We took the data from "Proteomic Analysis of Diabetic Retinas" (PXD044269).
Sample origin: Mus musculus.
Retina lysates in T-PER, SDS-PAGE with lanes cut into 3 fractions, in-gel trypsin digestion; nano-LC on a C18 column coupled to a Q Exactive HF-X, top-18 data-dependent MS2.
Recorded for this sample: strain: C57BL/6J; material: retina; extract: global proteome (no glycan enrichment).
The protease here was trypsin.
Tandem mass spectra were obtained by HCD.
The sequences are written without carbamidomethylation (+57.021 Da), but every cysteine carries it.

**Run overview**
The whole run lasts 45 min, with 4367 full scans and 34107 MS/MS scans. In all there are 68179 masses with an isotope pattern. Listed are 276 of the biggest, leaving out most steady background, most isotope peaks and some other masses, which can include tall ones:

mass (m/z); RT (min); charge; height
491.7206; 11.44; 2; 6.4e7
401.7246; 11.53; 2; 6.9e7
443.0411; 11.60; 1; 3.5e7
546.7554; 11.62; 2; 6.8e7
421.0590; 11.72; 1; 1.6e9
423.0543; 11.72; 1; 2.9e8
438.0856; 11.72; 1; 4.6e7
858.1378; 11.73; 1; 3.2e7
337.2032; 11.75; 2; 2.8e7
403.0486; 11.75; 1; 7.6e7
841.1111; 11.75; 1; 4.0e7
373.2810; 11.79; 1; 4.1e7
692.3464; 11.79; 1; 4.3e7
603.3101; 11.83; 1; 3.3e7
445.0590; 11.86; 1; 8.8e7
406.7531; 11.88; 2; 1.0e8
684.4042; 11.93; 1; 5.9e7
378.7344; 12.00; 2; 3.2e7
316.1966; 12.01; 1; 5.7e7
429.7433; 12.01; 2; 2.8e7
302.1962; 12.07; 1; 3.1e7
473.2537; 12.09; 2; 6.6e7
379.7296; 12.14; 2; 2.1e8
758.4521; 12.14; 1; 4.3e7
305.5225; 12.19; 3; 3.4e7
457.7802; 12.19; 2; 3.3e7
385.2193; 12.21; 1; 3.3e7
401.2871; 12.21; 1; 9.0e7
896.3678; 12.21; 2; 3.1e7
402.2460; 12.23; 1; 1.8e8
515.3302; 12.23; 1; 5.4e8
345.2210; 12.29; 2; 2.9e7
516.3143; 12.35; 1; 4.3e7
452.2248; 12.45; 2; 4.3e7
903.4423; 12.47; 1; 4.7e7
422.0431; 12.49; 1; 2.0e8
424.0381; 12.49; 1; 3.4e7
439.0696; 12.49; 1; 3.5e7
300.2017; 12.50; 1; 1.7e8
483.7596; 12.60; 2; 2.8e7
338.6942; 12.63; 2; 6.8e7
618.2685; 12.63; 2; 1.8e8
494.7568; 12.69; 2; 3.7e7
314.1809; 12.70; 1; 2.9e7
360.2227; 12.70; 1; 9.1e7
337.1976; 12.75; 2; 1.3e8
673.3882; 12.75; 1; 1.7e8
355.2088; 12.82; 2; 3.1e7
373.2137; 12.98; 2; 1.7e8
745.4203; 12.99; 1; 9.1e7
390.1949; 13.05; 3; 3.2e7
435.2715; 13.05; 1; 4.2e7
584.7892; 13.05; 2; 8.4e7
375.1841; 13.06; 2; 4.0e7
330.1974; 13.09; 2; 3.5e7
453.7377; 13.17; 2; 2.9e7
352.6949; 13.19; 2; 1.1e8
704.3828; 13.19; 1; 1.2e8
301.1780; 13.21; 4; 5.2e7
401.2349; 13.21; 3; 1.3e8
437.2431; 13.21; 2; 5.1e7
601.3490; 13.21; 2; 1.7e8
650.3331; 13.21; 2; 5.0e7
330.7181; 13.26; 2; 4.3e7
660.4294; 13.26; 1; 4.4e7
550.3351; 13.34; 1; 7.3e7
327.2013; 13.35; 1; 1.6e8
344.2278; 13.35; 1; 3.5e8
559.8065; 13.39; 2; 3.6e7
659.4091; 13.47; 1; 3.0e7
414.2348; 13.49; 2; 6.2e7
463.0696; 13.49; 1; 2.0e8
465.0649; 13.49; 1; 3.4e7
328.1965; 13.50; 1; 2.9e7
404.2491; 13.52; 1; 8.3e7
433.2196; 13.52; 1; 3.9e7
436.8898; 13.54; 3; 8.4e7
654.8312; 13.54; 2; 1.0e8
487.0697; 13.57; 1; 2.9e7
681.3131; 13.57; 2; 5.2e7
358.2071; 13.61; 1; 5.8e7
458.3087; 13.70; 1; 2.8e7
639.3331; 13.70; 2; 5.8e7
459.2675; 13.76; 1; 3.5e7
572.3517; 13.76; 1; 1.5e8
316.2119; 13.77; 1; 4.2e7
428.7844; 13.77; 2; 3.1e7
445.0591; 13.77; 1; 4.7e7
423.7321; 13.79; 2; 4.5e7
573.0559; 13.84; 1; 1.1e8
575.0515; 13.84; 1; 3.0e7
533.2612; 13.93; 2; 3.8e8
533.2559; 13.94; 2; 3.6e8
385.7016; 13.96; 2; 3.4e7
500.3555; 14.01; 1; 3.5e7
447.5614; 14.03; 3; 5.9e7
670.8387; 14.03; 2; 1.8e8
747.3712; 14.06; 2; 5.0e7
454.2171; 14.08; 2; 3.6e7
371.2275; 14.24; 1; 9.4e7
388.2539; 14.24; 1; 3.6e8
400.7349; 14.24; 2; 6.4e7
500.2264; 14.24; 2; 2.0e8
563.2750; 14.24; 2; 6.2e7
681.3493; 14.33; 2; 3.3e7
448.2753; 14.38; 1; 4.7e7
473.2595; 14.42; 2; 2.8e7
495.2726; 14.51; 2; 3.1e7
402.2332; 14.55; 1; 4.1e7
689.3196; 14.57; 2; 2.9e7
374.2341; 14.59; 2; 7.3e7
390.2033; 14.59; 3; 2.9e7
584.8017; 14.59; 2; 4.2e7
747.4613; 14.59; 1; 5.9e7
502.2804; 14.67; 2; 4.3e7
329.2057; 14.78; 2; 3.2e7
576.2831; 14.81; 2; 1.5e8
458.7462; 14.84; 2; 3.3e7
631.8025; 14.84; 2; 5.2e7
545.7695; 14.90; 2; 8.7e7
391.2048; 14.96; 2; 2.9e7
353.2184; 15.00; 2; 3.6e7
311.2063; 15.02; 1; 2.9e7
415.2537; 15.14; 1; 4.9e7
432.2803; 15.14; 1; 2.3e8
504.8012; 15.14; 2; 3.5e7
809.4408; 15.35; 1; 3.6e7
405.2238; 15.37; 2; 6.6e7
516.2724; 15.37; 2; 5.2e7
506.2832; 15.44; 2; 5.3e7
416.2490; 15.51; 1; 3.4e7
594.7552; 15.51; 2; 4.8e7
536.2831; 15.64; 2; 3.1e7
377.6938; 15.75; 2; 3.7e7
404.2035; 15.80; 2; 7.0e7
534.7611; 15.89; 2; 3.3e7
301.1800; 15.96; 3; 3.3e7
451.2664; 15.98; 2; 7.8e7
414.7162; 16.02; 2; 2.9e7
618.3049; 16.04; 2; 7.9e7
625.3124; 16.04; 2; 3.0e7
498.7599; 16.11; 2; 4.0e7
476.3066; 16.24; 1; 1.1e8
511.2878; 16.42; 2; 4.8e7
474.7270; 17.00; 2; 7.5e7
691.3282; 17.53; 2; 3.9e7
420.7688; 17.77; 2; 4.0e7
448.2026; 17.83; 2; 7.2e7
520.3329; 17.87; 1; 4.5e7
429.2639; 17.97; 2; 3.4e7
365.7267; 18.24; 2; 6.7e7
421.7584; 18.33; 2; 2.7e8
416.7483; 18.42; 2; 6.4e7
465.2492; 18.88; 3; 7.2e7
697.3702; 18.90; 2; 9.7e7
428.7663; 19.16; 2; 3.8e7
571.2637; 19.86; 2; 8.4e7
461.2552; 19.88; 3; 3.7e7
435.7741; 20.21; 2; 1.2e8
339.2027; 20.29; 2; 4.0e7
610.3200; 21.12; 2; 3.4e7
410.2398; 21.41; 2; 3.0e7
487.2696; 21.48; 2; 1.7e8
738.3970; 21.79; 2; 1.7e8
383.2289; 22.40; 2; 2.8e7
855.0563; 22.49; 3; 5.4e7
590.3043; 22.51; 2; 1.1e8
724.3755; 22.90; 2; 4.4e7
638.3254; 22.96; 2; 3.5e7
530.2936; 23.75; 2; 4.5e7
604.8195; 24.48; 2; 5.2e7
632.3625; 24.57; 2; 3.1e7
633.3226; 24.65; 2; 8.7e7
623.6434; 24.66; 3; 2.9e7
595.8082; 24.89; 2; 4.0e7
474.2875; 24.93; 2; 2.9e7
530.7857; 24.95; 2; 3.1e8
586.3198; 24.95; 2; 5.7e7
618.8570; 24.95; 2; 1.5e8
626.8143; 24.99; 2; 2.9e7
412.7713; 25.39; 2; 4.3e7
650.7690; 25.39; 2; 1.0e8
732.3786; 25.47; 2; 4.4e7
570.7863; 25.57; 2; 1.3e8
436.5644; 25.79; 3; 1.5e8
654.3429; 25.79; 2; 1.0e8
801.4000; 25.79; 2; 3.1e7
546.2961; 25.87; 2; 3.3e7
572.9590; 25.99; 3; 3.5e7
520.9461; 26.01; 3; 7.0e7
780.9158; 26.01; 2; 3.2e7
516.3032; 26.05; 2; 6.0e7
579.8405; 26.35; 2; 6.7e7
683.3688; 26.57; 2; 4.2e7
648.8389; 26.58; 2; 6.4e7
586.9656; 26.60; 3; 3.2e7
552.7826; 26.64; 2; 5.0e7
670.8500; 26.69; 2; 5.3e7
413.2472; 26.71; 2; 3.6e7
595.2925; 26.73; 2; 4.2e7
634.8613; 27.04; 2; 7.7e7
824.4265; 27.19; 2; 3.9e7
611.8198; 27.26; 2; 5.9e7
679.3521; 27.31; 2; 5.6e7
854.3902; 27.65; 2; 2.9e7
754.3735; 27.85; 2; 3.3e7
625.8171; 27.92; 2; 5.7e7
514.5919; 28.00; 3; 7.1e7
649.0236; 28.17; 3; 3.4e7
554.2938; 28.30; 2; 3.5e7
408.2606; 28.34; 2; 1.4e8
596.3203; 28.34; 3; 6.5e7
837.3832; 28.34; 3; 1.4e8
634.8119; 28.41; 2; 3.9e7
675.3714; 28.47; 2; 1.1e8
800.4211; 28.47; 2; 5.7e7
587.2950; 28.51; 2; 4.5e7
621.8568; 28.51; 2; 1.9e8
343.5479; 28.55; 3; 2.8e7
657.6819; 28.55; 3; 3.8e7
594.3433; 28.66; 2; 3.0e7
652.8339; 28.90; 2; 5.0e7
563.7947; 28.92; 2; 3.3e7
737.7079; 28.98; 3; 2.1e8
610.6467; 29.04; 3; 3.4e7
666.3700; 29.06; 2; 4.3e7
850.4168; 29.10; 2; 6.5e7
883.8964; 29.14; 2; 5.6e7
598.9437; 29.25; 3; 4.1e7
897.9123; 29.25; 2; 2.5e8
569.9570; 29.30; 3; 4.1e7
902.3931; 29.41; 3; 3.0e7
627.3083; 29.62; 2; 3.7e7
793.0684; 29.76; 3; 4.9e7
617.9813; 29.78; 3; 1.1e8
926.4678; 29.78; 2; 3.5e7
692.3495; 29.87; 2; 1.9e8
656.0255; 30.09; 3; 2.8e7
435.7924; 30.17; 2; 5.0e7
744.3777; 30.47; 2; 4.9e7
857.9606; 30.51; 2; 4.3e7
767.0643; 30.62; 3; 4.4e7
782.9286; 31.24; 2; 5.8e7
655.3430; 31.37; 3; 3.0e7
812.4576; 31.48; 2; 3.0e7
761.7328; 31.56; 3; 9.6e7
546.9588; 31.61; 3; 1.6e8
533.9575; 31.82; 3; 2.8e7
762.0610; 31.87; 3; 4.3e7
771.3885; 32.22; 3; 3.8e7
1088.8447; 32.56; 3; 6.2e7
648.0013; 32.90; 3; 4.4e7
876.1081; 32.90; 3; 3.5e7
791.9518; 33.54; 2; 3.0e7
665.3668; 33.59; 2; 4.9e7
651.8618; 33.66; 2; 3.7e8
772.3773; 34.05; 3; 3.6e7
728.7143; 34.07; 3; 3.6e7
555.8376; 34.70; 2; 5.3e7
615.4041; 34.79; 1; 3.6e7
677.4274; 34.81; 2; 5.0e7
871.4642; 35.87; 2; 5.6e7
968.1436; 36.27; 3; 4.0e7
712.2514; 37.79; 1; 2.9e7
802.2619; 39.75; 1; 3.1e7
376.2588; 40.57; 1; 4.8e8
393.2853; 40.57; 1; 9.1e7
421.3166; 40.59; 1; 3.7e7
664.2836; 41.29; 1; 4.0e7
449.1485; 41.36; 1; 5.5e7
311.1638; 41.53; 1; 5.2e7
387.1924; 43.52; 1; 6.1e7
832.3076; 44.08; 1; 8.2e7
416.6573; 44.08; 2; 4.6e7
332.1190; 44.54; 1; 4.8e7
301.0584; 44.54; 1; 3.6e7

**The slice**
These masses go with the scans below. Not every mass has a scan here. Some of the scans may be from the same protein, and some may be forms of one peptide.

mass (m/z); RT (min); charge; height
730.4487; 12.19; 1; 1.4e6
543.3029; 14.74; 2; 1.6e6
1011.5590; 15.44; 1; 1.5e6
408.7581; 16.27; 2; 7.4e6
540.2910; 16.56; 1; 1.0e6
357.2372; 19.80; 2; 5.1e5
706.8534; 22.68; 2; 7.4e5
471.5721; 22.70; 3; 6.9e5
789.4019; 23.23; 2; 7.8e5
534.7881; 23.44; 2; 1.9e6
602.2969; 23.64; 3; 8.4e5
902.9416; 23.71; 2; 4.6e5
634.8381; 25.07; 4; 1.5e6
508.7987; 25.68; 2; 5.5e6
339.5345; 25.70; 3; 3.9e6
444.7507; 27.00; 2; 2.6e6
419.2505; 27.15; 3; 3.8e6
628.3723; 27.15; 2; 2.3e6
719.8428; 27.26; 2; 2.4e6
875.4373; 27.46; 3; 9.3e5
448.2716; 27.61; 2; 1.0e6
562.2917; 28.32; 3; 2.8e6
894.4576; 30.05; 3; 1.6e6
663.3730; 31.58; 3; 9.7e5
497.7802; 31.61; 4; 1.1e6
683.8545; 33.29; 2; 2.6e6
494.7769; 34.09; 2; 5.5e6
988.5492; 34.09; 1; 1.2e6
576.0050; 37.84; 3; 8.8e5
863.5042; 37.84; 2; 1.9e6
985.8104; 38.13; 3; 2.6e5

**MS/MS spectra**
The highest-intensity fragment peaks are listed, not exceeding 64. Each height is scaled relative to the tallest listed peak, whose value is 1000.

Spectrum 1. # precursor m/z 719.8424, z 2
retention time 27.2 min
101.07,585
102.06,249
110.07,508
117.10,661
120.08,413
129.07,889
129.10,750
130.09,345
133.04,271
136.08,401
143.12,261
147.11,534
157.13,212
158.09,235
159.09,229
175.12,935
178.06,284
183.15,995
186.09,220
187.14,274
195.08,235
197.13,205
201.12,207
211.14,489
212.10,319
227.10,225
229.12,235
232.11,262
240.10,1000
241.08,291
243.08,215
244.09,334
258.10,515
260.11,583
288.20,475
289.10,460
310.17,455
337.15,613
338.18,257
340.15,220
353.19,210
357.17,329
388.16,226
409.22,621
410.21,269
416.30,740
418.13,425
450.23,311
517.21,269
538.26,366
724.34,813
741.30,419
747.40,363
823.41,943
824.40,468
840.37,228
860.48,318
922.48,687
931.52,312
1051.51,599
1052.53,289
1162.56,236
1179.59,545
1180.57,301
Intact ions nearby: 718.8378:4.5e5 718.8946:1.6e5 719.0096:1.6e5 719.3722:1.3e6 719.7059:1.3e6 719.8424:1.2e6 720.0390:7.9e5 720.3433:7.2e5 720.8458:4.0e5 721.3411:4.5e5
Peptide: VCQEVVWEAYR
Confidence: 0.99
What each peak is: 175.12 [y1], 338.18 [y2], 409.22 [y3], 538.26 [y4], 724.34 [y5], 823.41 [y6], 922.48 [y7], 1051.51 [y8], 1179.59 [y9], 260.11 [b2], 388.16 [b3], 517.21 [b4], 158.09 [y1-NH3], 1162.56 [y9-NH3], 232.11 [a2], 357.17 [QEV internal], 101.07 [imm. Q], 102.06 [imm. E], 133.04 [imm. C(cam)], 136.08 [imm. Y], 159.09 [imm. W]
Another precursor seems to contribute: EQLDQANLANQALSEDIRK (3+), giving 147.11 [y1], 416.30 [y3], 747.40 [y6], 860.48 [y7], 931.52 [y8]

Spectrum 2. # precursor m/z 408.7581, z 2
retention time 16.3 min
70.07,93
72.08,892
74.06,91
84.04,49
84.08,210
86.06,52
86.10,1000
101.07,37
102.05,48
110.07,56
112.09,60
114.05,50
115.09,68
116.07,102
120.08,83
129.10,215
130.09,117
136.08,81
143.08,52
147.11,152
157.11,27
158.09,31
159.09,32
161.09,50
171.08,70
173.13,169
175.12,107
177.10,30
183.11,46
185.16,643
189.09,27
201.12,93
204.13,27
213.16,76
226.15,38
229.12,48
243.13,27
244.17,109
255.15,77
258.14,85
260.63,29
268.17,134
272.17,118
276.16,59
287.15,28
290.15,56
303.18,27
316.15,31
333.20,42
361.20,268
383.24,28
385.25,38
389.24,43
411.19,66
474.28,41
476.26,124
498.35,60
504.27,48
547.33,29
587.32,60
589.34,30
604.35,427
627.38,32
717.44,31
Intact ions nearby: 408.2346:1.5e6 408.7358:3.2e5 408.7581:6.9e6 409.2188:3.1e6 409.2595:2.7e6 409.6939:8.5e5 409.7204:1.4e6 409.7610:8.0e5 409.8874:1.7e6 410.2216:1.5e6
Peptide: VLGFRPK
Confidence: 0.95
What each peak is: 147.11 [y1], 244.17 [y2], 547.33 [y4], 604.35 [y5], 717.44 [y6], 213.16 [b2], 129.10 [y1-H2O], 130.09 [y1-NH3], 226.15 [y2-H2O], 383.24 [y3-NH3], 587.32 [y5-NH3], 185.16 [a2], 361.20 [GFR internal], 474.28 [LGFR internal], 70.07 [imm. P], 72.08 [imm. V], 84.08 [imm. K-NH3], 86.10 [imm. L/I], 112.09 [imm. R-NH3], 120.08 [imm. F]

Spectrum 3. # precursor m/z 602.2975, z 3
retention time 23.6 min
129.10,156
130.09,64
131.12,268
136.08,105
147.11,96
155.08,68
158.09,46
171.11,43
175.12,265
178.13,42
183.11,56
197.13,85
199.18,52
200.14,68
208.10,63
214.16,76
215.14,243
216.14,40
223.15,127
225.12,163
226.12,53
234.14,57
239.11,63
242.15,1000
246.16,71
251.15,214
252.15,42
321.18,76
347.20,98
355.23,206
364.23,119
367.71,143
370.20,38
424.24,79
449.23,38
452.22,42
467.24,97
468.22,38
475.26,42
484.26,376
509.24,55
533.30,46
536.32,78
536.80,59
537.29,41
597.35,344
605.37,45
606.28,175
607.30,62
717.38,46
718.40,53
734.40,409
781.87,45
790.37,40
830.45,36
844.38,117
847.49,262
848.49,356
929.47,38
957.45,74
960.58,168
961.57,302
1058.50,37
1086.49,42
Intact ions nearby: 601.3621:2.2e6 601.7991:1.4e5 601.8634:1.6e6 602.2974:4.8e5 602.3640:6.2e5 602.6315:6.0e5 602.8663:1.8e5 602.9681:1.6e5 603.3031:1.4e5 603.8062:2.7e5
Peptide: LEAVDREGSELPGMSSK
Confidence: 0.90
What each peak is: 147.11 [y1], 234.14 [y2], 321.18 [y3], 452.22 [y4], 509.24 [y5], 606.28 [y6], 468.22 [y9²⁺], 781.87 [y15²⁺], 957.45 [b9], 1086.49 [b10], 129.10 [y1-H2O], 130.09 [y1-NH3], 216.14 [y2-H2O], 225.12 [b2-H2O], 215.14 [a2], 929.47 [a9], 1058.50 [a10]
Another precursor seems to contribute: LQILHIHTAR (2+), giving 175.12 [y1], 242.15 [b2], 246.16 [y2], 347.20 [y3], 355.23 [b3], 484.26 [y4], 597.35 [y5], 605.37 [b5], 734.40 [y6]

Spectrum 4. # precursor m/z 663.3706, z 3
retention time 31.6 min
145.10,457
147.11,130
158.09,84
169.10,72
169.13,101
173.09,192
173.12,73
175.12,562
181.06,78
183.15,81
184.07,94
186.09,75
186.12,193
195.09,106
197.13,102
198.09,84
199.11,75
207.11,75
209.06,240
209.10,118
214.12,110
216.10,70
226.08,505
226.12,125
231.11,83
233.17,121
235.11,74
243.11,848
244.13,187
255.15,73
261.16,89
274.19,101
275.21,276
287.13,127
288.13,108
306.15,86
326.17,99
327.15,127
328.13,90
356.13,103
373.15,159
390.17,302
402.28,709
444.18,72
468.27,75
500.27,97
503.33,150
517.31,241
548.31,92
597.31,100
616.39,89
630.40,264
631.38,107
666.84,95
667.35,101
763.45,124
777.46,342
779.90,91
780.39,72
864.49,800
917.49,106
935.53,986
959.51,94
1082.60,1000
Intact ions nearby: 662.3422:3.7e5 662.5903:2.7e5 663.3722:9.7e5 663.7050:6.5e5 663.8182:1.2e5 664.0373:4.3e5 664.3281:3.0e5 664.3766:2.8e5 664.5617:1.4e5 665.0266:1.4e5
Peptide: TANVVAHGFTNLFILDKK
Confidence: 0.90
What each peak is: 147.11 [y1], 275.21 [y2], 173.09 [b2], 287.13 [b3], 145.10 [a2]

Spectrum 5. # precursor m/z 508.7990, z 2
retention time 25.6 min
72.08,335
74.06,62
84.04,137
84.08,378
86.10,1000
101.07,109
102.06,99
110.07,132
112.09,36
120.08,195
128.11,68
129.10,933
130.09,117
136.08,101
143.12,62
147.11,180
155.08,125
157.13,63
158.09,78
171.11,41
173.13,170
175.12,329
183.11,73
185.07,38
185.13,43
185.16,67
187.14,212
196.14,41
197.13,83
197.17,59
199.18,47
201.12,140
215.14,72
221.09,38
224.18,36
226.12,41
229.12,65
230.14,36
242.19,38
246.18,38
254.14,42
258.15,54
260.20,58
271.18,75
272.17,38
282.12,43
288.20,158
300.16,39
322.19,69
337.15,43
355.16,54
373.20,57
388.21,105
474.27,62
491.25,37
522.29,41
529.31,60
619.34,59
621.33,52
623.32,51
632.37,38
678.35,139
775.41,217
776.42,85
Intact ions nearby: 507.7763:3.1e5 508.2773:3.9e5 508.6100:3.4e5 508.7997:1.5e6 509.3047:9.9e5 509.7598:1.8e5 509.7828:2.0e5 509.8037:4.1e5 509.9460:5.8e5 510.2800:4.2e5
Peptide: KLPGFGEIR
Confidence: 0.99
What each peak is: 175.12 [y1], 288.20 [y2], 474.27 [y4], 621.33 [y5], 678.35 [y6], 775.41 [y7], 388.21 [y7²⁺], 242.19 [b2], 272.17 [b5²⁺], 158.09 [y1-NH3], 271.18 [y2-NH3], 229.12 [y4-NH3²⁺], 224.18 [b2-H2O], 300.16 [GEI internal], 84.04 [imm. E-H2O], 84.08 [imm. K-NH3], 86.10 [imm. L/I], 102.06 [imm. E], 112.09 [imm. R-NH3], 120.08 [imm. F]

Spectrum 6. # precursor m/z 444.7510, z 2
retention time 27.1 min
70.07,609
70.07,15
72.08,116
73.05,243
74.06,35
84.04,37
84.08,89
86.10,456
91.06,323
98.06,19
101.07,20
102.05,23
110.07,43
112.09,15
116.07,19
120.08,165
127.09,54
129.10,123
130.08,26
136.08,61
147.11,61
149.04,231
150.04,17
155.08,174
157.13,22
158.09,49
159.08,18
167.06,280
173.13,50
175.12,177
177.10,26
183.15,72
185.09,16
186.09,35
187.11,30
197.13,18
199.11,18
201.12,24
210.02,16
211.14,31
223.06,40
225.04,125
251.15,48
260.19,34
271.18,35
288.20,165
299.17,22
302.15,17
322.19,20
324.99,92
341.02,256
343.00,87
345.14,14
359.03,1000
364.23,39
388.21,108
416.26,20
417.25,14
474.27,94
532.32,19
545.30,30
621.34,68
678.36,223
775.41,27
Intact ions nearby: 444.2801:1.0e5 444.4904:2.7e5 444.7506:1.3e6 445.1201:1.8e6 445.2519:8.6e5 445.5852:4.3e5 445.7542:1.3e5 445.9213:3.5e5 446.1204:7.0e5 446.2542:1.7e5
Relative to scan 5, this peptide measures about 128.10 Da lighter. Recurring here: that scan's y1, y2, y4, y5, y6, y7 and y7²⁺.
Peptide: LPGFGEIR
Confidence: 0.99
What each peak is: 175.12 [y1], 288.20 [y2], 417.25 [y3], 474.27 [y4], 621.34 [y5], 678.36 [y6], 775.41 [y7], 388.21 [y7²⁺], 211.14 [b2], 158.09 [y1-NH3], 271.18 [y2-NH3], 183.15 [a2], 302.15 [PGF internal], 70.07 [imm. P], 84.04 [imm. E-H2O], 86.10 [imm. L/I], 102.05 [imm. E], 112.09 [imm. R-NH3], 120.08 [imm. F]

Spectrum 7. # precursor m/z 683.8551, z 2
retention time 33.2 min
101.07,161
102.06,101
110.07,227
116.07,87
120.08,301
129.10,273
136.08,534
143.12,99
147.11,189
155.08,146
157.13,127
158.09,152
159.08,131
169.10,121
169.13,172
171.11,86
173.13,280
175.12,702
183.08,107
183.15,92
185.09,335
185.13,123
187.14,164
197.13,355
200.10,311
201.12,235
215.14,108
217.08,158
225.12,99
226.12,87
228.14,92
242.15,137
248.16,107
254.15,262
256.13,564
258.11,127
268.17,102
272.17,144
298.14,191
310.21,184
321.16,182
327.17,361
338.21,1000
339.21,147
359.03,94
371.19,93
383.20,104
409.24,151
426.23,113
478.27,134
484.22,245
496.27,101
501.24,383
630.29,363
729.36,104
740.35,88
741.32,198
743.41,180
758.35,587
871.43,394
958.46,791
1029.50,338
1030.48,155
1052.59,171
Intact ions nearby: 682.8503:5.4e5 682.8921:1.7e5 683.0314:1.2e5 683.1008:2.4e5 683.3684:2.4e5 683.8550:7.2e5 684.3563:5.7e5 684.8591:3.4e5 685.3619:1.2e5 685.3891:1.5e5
Peptide: [Gln->pyro-Glu]-QILASLQEYYR
Confidence: 0.99
What each peak is: 175.12 [y1], 501.24 [y3], 630.29 [y4], 758.35 [y5], 871.43 [y6], 958.46 [y7], 1029.50 [y8], 225.12 [b2], 338.21 [b3], 409.24 [b4], 496.27 [b5], 158.09 [y1-NH3], 321.16 [y2-NH3], 484.22 [y3-NH3], 741.32 [y5-NH3], 478.27 [b5-H2O], 197.13 [a2], 310.21 [a3], 157.13 [LA-CO internal], 159.08 [AS internal], 173.13 [SL-CO internal], 185.13 [LA internal], 201.12 [SL internal], 242.15 [LQ internal], 258.11 [QE internal], 371.19 [LQE internal], 101.07 [imm. Q], 102.06 [imm. E], 136.08 [imm. Y]

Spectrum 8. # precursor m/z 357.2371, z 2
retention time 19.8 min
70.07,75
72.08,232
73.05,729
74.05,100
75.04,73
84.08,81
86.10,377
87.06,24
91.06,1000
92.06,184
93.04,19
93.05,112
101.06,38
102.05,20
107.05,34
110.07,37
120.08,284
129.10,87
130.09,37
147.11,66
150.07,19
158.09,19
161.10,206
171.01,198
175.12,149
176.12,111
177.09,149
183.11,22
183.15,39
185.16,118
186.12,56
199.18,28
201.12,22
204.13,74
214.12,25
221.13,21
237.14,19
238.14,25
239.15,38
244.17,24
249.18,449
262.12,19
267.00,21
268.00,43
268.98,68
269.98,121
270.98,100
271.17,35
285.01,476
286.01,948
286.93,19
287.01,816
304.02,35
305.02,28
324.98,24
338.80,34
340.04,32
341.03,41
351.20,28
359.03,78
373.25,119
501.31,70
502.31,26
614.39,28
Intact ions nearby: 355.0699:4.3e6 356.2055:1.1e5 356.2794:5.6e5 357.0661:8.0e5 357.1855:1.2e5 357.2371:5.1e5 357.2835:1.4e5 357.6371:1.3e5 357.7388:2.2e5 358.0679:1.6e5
Peptide: VLGGLVR
Confidence: 0.90
What each peak is: 175.12 [y1], 501.31 [y5], 614.39 [y6], 158.09 [y1-NH3], 185.16 [a2], 72.08 [imm. V], 86.10 [imm. L/I]

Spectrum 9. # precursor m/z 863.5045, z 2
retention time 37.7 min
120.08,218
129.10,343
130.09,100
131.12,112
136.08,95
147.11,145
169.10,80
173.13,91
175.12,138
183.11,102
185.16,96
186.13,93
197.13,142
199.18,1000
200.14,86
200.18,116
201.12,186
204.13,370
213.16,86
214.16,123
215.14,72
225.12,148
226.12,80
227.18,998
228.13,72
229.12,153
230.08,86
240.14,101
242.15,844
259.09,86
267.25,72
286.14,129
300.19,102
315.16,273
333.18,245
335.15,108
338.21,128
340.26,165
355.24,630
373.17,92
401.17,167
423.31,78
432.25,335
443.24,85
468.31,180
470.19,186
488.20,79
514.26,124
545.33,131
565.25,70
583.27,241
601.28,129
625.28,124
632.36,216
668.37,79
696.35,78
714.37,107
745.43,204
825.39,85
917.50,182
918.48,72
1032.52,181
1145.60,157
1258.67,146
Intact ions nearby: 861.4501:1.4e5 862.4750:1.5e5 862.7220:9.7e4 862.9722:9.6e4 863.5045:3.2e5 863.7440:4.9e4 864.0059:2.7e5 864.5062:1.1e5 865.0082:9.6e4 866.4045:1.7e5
Peptide: LIIQLLDGDLSLVEGK
Confidence: 0.99
What each peak is: 147.11 [y1], 204.13 [y2], 333.18 [y3], 432.25 [y4], 545.33 [y5], 632.36 [y6], 917.50 [y9], 1032.52 [y10], 1145.60 [y11], 1258.67 [y12], 227.18 [b2], 340.26 [b3], 468.31 [b4], 129.10 [y1-H2O], 130.09 [y1-NH3], 186.13 [y2-H2O], 315.16 [y3-H2O], 199.18 [a2], 173.13 [LS-CO internal], 183.11 [LS-H2O internal], 201.12 [LS internal], 214.16 [IQ-CO internal], 229.12 [LD internal], 242.15 [IQ internal], 286.14 [LDG internal], 373.17 [GDLS internal], 401.17 [LDGD internal]

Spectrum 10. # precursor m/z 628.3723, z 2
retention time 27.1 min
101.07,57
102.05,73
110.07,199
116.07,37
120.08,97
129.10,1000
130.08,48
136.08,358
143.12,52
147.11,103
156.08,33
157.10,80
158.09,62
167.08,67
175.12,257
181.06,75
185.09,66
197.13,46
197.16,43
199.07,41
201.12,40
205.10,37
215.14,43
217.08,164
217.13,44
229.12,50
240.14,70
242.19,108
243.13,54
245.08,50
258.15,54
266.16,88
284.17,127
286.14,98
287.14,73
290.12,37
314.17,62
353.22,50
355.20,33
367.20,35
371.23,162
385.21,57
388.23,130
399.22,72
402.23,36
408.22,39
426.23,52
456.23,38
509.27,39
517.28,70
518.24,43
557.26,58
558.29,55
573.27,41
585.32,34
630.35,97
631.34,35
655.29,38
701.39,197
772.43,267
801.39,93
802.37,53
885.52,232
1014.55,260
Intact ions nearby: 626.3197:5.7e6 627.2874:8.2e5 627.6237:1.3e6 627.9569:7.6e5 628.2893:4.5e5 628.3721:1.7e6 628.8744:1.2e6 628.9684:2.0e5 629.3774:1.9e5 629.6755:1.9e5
Peptide: LKELAALEAAAR
Confidence: 0.99
What each peak is: 175.12 [y1], 388.23 [y4], 517.28 [y5], 630.35 [y6], 701.39 [y7], 772.43 [y8], 885.52 [y9], 1014.55 [y10], 242.19 [b2], 371.23 [b3], 158.09 [y1-NH3], 353.22 [b3-H2O], 314.17 [ELA internal], 385.21 [ELAA internal], 102.05 [imm. E]

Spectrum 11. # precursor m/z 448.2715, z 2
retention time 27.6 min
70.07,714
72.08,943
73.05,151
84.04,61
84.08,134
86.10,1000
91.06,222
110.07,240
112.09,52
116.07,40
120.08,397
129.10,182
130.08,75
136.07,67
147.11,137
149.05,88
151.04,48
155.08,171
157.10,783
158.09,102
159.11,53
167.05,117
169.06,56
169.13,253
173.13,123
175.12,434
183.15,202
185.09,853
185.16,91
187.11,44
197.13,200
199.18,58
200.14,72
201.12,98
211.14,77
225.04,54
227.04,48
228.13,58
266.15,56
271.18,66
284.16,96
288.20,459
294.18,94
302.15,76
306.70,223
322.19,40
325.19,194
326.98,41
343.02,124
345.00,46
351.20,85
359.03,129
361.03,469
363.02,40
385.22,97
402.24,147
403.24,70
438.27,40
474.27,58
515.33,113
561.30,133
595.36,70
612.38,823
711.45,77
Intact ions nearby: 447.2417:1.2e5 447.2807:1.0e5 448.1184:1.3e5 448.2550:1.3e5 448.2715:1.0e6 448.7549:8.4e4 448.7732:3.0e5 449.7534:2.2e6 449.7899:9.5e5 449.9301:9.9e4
Peptide: VPSPGLLGR
Confidence: 0.85
Alternatives: another sequence or form (prob. 0.15)
What each peak is: 175.12 [y1], 515.33 [y5], 612.38 [y6], 306.70 [y6²⁺], 197.13 [b2], 284.16 [b3], 158.09 [y1-NH3], 595.36 [y6-NH3], 266.15 [b3-H2O], 169.13 [a2], 155.08 [PG internal], 157.10 [PS-CO internal], 185.09 [PS internal], 438.27 [PGLLG internal], 70.07 [imm. P], 72.08 [imm. V], 86.10 [imm. L/I], 112.09 [imm. R-NH3]

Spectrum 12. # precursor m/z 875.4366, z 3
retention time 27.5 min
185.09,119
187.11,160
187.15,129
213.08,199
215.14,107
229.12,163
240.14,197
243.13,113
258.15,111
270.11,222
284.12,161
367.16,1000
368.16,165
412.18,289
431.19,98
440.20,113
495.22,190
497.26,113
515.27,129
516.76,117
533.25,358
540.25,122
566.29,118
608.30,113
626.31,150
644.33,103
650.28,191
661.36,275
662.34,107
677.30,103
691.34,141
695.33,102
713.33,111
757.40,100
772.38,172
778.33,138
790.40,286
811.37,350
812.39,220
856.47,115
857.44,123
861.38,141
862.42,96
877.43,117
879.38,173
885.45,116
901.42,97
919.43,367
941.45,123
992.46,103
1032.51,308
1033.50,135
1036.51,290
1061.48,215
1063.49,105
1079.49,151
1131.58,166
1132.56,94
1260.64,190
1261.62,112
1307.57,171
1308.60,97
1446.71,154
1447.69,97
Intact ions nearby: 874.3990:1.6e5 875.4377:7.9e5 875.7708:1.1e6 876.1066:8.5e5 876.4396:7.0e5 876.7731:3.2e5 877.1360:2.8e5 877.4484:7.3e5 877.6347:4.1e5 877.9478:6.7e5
Peptide: VSPGPDPGEQTLSVEVLEEKKEGAE
Confidence: 0.90
What each peak is: 533.25 [y5], 661.36 [y6], 790.40 [y7], 919.43 [y8], 1032.51 [y9], 516.76 [y9²⁺], 1131.58 [y10], 566.29 [y10²⁺], 1260.64 [y11], 1446.71 [y13], 1036.51 [y19²⁺], 187.11 [b2], 644.33 [y6-NH3], 772.38 [y7-H2O], 901.42 [y8-H2O], 270.11 [GPD internal], 367.16 [PGPD internal], 412.18 [PGEQ internal], 626.31 [PGEQTL internal]

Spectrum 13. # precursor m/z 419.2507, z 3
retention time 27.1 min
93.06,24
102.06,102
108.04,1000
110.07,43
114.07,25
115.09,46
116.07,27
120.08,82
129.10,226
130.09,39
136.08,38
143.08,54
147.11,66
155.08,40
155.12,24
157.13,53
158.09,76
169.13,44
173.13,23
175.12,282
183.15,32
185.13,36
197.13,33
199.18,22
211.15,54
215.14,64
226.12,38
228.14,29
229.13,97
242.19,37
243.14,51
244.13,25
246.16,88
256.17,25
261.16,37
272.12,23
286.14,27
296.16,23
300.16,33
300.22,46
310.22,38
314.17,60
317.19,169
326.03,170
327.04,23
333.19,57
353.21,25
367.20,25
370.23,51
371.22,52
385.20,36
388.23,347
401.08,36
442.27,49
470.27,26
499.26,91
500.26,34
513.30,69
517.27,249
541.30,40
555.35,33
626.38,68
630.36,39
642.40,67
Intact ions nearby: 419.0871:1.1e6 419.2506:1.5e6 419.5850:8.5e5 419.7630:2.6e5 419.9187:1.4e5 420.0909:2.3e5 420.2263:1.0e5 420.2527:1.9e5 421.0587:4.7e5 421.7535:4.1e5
Same neutral mass as scan 10, in a different charge state and at about the same time. Recurring here: that scan's b2, y1, y4, y5 and y6.
Peptide: LKELAALEAAAR
Confidence: 0.98
What each peak is: 175.12 [y1], 246.16 [y2], 317.19 [y3], 388.23 [y4], 517.27 [y5], 630.36 [y6], 242.19 [b2], 555.35 [b5], 626.38 [b6], 158.09 [y1-NH3], 229.13 [y2-NH3], 300.16 [y3-NH3], 499.26 [y5-H2O], 256.17 [LAA internal], 272.12 [EAA internal], 442.27 [KELA internal], 102.06 [imm. E]

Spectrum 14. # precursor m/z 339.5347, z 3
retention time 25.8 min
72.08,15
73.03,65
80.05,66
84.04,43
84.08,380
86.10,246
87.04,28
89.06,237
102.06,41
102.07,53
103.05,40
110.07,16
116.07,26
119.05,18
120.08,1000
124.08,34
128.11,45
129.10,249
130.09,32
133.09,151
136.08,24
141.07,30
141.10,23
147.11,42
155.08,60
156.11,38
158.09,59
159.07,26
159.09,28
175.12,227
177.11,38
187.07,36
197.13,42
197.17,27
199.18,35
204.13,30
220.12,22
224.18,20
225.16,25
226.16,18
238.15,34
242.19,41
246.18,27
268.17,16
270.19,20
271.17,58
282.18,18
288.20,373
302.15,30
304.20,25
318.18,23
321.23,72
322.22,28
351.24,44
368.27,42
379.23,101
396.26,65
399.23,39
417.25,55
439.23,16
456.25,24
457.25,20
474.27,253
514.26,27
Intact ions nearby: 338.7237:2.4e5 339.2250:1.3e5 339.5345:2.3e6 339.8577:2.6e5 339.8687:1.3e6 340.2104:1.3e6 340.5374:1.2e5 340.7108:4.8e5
Same neutral mass as scan 5, in a different charge state and at about the same time. Recurring here: that scan's b2, y1, y2 and y4.
Peptide: KLPGFGEIR
Confidence: 0.99
What each peak is: 175.12 [y1], 288.20 [y2], 417.25 [y3], 474.27 [y4], 242.19 [b2], 396.26 [b4], 158.09 [y1-NH3], 270.19 [y2-H2O], 399.23 [y3-H2O], 456.25 [y4-H2O], 457.25 [y4-NH3], 224.18 [b2-H2O], 321.23 [b3-H2O], 322.22 [b3-NH3], 379.23 [b4-NH3], 368.27 [a4], 155.08 [PG internal], 187.07 [GE internal], 268.17 [LPG internal], 302.15 [PGF internal], 84.04 [imm. E-H2O], 84.08 [imm. K-NH3], 86.10 [imm. L/I], 102.06 [imm. E], 120.08 [imm. F]

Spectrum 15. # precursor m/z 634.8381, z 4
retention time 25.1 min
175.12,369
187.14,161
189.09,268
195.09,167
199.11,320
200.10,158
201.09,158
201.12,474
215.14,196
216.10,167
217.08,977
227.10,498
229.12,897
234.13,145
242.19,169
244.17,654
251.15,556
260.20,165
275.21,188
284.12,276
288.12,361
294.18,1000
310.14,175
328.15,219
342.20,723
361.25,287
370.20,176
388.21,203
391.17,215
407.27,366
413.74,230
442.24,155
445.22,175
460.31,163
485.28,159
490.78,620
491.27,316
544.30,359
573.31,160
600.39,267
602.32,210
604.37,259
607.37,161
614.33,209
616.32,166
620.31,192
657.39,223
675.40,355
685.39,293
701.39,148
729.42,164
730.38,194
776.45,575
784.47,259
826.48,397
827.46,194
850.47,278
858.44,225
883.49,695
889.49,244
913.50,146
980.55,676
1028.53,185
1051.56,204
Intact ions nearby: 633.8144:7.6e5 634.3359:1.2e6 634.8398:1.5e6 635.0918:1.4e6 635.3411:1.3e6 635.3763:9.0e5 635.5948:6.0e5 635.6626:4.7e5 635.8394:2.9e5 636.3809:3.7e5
Peptide: IHHGVIEDKQPETYLTATDLKK
Confidence: 0.90
What each peak is: 275.21 [y2], 604.37 [y5], 675.40 [y6], 776.45 [y7], 251.15 [b2], 388.21 [b3], 445.22 [b4], 544.30 [b5], 657.39 [b6], 370.20 [b3-H2O]

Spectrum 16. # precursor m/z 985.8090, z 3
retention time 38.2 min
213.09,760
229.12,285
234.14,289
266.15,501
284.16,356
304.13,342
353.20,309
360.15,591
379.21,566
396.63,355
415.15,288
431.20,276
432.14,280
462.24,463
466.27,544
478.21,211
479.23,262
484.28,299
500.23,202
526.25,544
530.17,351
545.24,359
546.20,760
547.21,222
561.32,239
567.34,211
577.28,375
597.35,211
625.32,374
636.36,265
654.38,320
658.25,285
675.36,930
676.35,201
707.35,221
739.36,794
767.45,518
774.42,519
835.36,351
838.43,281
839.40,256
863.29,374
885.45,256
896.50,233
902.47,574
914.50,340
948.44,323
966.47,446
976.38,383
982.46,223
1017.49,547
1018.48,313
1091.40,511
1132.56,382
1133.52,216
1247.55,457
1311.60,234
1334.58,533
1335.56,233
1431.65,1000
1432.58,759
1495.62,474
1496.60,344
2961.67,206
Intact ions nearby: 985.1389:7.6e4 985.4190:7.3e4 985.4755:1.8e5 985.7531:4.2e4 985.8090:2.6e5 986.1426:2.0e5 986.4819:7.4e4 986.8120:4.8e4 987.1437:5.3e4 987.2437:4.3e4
Peptide: SPVSLLGLFPDFANPSDDDQVNVM[Oxidation]GFR as its M+2 isotope
Confidence: 0.90
What each peak is: 379.21 [y3], 526.25 [y4], 625.32 [y5], 739.36 [y6], 838.43 [y7], 966.47 [y8], 1495.62 [y13], 284.16 [b3], 484.28 [b5], 597.35 [b6], 654.38 [b7], 675.36 [y6-CH4SO], 1431.65 [y13-CH4SO], 266.15 [b3-H2O], 466.27 [b5-H2O], 636.36 [b7-H2O], 360.15 [FPD internal], 415.15 [PSDD internal], 530.17 [PSDDD internal], 545.24 [PDFAN internal]

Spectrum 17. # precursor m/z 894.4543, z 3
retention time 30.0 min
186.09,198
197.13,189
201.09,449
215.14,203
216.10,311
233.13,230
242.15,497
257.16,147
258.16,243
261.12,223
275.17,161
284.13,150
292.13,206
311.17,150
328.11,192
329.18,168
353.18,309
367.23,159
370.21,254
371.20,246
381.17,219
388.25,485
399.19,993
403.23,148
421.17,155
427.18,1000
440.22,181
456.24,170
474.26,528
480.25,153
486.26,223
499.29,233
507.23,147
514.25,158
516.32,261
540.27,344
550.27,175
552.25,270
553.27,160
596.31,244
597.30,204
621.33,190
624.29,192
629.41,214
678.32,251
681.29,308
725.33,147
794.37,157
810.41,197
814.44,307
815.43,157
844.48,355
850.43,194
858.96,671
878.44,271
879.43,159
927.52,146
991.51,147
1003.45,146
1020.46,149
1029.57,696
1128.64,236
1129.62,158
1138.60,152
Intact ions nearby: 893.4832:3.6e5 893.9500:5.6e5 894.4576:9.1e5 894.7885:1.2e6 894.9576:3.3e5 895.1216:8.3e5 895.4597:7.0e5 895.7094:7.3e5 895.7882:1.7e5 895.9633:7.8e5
Peptide: AELTNSGSPYYQELVGQSQLQLQK
Confidence: 0.90
What each peak is: 275.17 [y2], 388.25 [y3], 516.32 [y4], 844.48 [y7], 1029.57 [y9], 1128.64 [y10], 201.09 [b2], 1020.46 [b10], 499.29 [y4-NH3], 311.17 [LTN-H2O internal], 329.18 [LTN internal], 370.21 [QLQ internal], 421.17 [YQE internal], 794.37 [PYYQEL internal]

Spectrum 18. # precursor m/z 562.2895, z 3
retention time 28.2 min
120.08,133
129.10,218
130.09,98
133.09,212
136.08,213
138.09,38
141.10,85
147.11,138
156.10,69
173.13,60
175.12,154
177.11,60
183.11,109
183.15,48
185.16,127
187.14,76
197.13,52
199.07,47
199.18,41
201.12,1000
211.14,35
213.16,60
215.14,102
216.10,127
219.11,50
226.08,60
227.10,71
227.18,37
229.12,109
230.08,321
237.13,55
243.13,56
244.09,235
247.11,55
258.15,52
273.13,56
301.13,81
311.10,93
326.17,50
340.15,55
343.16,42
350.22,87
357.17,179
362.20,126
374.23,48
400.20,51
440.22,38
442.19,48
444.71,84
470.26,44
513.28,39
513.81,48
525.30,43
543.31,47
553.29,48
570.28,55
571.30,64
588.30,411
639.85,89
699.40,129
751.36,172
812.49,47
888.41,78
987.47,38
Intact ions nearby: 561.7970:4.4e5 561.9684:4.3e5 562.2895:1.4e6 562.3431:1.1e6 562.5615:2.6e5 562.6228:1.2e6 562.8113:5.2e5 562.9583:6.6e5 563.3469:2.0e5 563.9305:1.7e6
Peptide: DLNEILVHYPESQK
Confidence: 0.99
What each peak is: 147.11 [y1], 138.09 [y2²⁺], 362.20 [y3], 588.30 [y5], 751.36 [y6], 888.41 [y7], 444.71 [y7²⁺], 229.12 [b2], 343.16 [b3], 129.10 [y1-H2O], 130.09 [y1-NH3], 258.15 [y2-NH3], 570.28 [y5-H2O], 201.12 [a2], 350.22 [LVH internal], 470.26 [LNEI internal], 513.28 [LVHY internal], 136.08 [imm. Y]

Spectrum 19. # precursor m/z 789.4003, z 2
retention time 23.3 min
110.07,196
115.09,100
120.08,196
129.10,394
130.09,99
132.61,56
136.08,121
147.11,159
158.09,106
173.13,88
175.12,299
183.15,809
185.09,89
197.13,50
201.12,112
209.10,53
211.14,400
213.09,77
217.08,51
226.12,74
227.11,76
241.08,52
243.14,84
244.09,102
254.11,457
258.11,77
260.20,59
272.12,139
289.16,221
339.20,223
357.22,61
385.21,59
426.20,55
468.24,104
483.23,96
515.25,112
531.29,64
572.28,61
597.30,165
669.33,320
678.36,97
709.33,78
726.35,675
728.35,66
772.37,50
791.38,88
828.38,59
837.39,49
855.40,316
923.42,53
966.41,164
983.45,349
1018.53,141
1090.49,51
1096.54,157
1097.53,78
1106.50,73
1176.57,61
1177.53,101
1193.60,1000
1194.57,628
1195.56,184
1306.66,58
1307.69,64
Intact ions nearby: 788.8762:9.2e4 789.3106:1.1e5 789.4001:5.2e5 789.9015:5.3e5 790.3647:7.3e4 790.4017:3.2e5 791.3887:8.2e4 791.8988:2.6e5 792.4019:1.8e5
Peptide: SSPLPLQEGPGPEGGR
Confidence: 0.99
What each peak is: 175.12 [y1], 289.16 [y3], 515.25 [y5], 572.28 [y6], 669.33 [y7], 726.35 [y8], 855.40 [y9], 983.45 [y10], 1096.54 [y11], 1193.60 [y12], 597.30 [y12²⁺], 1306.66 [y13], 272.12 [b3], 385.21 [b4], 158.09 [y1-NH3], 709.33 [y8-NH3], 837.39 [y9-H2O], 966.41 [y10-NH3], 483.23 [y10-H2O²⁺], 1176.57 [y12-NH3], 254.11 [b3-H2O], 183.15 [PL-CO internal], 185.09 [SP internal], 211.14 [PL internal], 244.09 [EGG internal], 339.20 [PLQ internal], 468.24 [PLQE internal]

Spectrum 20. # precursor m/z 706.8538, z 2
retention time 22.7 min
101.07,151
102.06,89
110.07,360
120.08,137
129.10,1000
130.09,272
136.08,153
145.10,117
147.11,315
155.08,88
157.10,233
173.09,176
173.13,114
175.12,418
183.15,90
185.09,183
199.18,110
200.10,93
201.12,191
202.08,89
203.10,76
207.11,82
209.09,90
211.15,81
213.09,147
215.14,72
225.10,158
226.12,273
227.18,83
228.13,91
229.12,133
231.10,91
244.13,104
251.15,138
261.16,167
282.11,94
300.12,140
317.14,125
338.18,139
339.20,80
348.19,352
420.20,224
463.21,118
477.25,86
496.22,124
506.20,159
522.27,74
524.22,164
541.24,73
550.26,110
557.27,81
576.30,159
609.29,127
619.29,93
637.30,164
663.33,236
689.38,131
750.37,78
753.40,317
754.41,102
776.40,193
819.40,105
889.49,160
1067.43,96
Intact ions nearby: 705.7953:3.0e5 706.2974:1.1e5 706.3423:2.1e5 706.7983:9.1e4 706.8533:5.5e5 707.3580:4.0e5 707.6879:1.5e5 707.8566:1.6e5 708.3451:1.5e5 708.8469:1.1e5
Peptide: SPDSHLLSLDSNK
Confidence: 0.99
What each peak is: 147.11 [y1], 261.16 [y2], 348.19 [y3], 463.21 [y4], 576.30 [y5], 663.33 [y6], 776.40 [y7], 889.49 [y8], 185.09 [b2], 300.12 [b3], 524.22 [b5], 637.30 [b6], 750.37 [b7], 129.10 [y1-H2O], 130.09 [y1-NH3], 244.13 [y2-NH3], 282.11 [b3-H2O], 506.20 [b5-H2O], 619.29 [b6-H2O], 819.40 [b8-H2O], 157.10 [a2], 338.18 [SHL internal], 550.26 [PDSHL internal], 110.07 [imm. H]

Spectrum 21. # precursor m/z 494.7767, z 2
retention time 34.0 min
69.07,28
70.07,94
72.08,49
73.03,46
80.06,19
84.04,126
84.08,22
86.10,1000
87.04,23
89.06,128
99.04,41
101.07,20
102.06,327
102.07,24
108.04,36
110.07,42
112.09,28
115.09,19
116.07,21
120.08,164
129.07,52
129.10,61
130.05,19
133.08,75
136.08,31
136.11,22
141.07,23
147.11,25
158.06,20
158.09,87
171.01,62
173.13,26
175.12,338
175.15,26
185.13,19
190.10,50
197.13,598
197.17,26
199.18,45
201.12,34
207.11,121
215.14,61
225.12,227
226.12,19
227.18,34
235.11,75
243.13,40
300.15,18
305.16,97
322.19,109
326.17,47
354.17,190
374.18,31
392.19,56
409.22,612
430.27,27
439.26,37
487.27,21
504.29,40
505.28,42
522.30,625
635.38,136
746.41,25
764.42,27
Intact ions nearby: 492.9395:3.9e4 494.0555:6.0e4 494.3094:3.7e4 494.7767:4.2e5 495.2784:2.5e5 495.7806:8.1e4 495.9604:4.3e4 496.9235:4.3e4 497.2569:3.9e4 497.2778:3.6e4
Peptide: [Gln->pyro-Glu]-QLEILSFR
Confidence: 0.99
What each peak is: 175.12 [y1], 322.19 [y2], 409.22 [y3], 522.30 [y4], 635.38 [y5], 439.26 [y7²⁺], 225.12 [b2], 354.17 [b3], 158.09 [y1-NH3], 305.16 [y2-NH3], 392.19 [y3-NH3], 504.29 [y4-H2O], 505.28 [y4-NH3], 207.11 [b2-H2O], 84.04 [a1], 197.13 [a2], 326.17 [a3], 173.13 [LS-CO internal], 199.18 [IL-CO internal], 201.12 [LS internal], 215.14 [LE-CO internal], 227.18 [IL internal], 235.11 [SF internal], 243.13 [LE internal], 86.10 [imm. L/I], 101.07 [imm. Q], 102.06 [imm. E], 112.09 [imm. R-NH3], 120.08 [imm. F]

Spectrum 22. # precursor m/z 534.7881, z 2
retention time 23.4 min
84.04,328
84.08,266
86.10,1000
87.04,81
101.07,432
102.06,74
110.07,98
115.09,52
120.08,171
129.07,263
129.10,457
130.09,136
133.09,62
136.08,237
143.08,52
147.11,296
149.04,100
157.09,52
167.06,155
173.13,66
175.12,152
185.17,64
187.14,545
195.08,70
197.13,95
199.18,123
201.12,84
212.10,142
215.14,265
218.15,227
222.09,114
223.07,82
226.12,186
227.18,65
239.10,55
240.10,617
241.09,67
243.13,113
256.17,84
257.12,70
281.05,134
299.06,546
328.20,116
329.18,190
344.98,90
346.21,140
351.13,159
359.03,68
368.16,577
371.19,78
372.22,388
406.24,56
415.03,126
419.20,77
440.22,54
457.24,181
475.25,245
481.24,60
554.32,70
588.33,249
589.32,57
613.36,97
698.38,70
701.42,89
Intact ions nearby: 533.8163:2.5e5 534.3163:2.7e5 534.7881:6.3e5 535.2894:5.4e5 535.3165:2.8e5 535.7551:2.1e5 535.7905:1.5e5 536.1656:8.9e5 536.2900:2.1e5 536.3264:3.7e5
Peptide: [Gln->pyro-Glu]-QQQLLEQAK
Confidence: 0.99
What each peak is: 147.11 [y1], 218.15 [y2], 346.21 [y3], 475.25 [y4], 588.33 [y5], 701.42 [y6], 240.10 [b2], 368.16 [b3], 481.24 [b4], 129.10 [y1-H2O], 130.09 [y1-NH3], 201.12 [y2-NH3], 328.20 [y3-H2O], 329.18 [y3-NH3], 457.24 [y4-H2O], 406.24 [y7-H2O²⁺], 222.09 [b2-H2O], 223.07 [b2-NH3], 351.13 [b3-NH3], 84.04 [a1], 212.10 [a2], 199.18 [LL-CO internal], 215.14 [LE-CO internal], 227.18 [LL internal], 243.13 [LE internal], 257.12 [QQ internal], 84.08 [imm. K-NH3], 86.10 [imm. L/I], 101.07 [imm. Q], 102.06 [imm. E]

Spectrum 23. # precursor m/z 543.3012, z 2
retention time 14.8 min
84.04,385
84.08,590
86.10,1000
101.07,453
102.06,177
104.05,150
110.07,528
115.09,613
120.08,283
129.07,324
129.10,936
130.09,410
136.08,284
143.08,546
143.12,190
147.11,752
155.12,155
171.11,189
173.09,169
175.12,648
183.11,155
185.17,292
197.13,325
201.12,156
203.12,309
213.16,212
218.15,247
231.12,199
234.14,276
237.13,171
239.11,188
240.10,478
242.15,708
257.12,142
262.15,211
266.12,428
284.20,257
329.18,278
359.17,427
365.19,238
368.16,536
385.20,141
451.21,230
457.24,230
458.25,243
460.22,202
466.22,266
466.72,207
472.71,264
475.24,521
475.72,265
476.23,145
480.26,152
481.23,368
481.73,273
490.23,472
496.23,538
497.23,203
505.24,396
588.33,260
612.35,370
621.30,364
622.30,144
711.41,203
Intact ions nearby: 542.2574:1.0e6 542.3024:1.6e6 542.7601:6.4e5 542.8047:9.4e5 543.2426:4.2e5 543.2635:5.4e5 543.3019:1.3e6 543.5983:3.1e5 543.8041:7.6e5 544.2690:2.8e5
Relative to scan 22, this peptide measures about 17.03 Da heavier. Shared peaks include scan 22's y1, y2 and y5. Moved by the same mass: scan 22's b2 to 257.12.
Peptide: QQQLLEQAK
Confidence: 0.95
What each peak is: 147.11 [y1], 218.15 [y2], 588.33 [y5], 257.12 [b2], 129.10 [y1-H2O], 130.09 [y1-NH3], 201.12 [y2-NH3], 329.18 [y3-NH3], 457.24 [y4-H2O], 239.11 [b2-H2O], 240.10 [b2-NH3], 368.16 [b3-NH3], 480.26 [b4-H2O], 101.07 [a1], 84.04 [imm. E-H2O], 84.08 [imm. K-NH3], 86.10 [imm. L/I], 102.06 [imm. E]

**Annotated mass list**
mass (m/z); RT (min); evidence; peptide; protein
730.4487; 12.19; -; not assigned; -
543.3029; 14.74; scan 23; QQQLLEQAK; Cngb1
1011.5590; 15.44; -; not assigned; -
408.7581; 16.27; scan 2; VLGFRPK; Impg1
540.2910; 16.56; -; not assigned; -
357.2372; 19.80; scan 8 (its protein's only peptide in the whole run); VLGGLVR; Pop5 (rests on one peptide)
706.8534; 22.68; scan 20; SPDSHLLSLDSNK; Impg1
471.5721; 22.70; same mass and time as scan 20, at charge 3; SPDSHLLSLDSNK; Impg1
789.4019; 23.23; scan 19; SSPLPLQEGPGPEGGR; Coro7
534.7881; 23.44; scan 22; [Gln->pyro-Glu]-QQQLLEQAK; Cngb1
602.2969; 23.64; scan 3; LEAVDREGSELPGMSSK; Impg1
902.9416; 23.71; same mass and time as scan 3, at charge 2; LEAVDREGSELPGMSSK; Impg1
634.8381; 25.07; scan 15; IHHGVIEDKQPETYLTATDLKK; Impg1
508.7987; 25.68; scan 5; KLPGFGEIR; Impg1
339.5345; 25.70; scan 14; KLPGFGEIR; Impg1
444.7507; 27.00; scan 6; LPGFGEIR; Impg1
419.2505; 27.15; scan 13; LKELAALEAAAR; Cngb1
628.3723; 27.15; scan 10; LKELAALEAAAR; Cngb1
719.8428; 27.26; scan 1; VCQEVVWEAYR; Impg1
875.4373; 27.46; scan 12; VSPGPDPGEQTLSVEVLEEKKEGAE; Cngb1
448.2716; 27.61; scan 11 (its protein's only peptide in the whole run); VPSPGLLGR; Pcdh15 (or a close relative) (rests on one peptide)
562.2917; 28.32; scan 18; DLNEILVHYPESQK; Cngb1
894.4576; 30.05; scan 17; AELTNSGSPYYQELVGQSQLQLQK; Impg1
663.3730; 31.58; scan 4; TANVVAHGFTNLFILDKK; Cngb1
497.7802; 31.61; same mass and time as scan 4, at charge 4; TANVVAHGFTNLFILDKK; Cngb1
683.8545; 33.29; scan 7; [Gln->pyro-Glu]-QILASLQEYYR; Impg1
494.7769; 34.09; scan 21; [Gln->pyro-Glu]-QLEILSFR; Impg1
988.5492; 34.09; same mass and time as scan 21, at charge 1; [Gln->pyro-Glu]-QLEILSFR; Impg1
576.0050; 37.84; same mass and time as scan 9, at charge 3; LIIQLLDGDLSLVEGK; Impg1
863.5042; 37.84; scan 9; LIIQLLDGDLSLVEGK; Impg1
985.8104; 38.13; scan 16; SPVSLLGLFPDFANPSDDDQVNVM[Oxidation]GFR as its M+2 isotope; Bbs9

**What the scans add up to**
- Scans 1, 2, 3, 5, 6, 7, 9, 14, 15, 17, 20 and 21: 11 peptides of Interphotoreceptor matrix proteoglycan 1 (Impg1, Q8R1W8). These scans cover residues 87-97, 100-110, 252-275, 279-294, 320-332, 338-375, 419-435 and 626-633 of its 798 residues.
- Scans 4, 10, 12, 13, 18, 22 and 23: 5 peptides of Cyclic nucleotide-gated channel beta-1 (Cngb1, E1AZ71). These scans cover residues 1119-1150, 1212-1232 and 1301-1325 of its 1325 residues.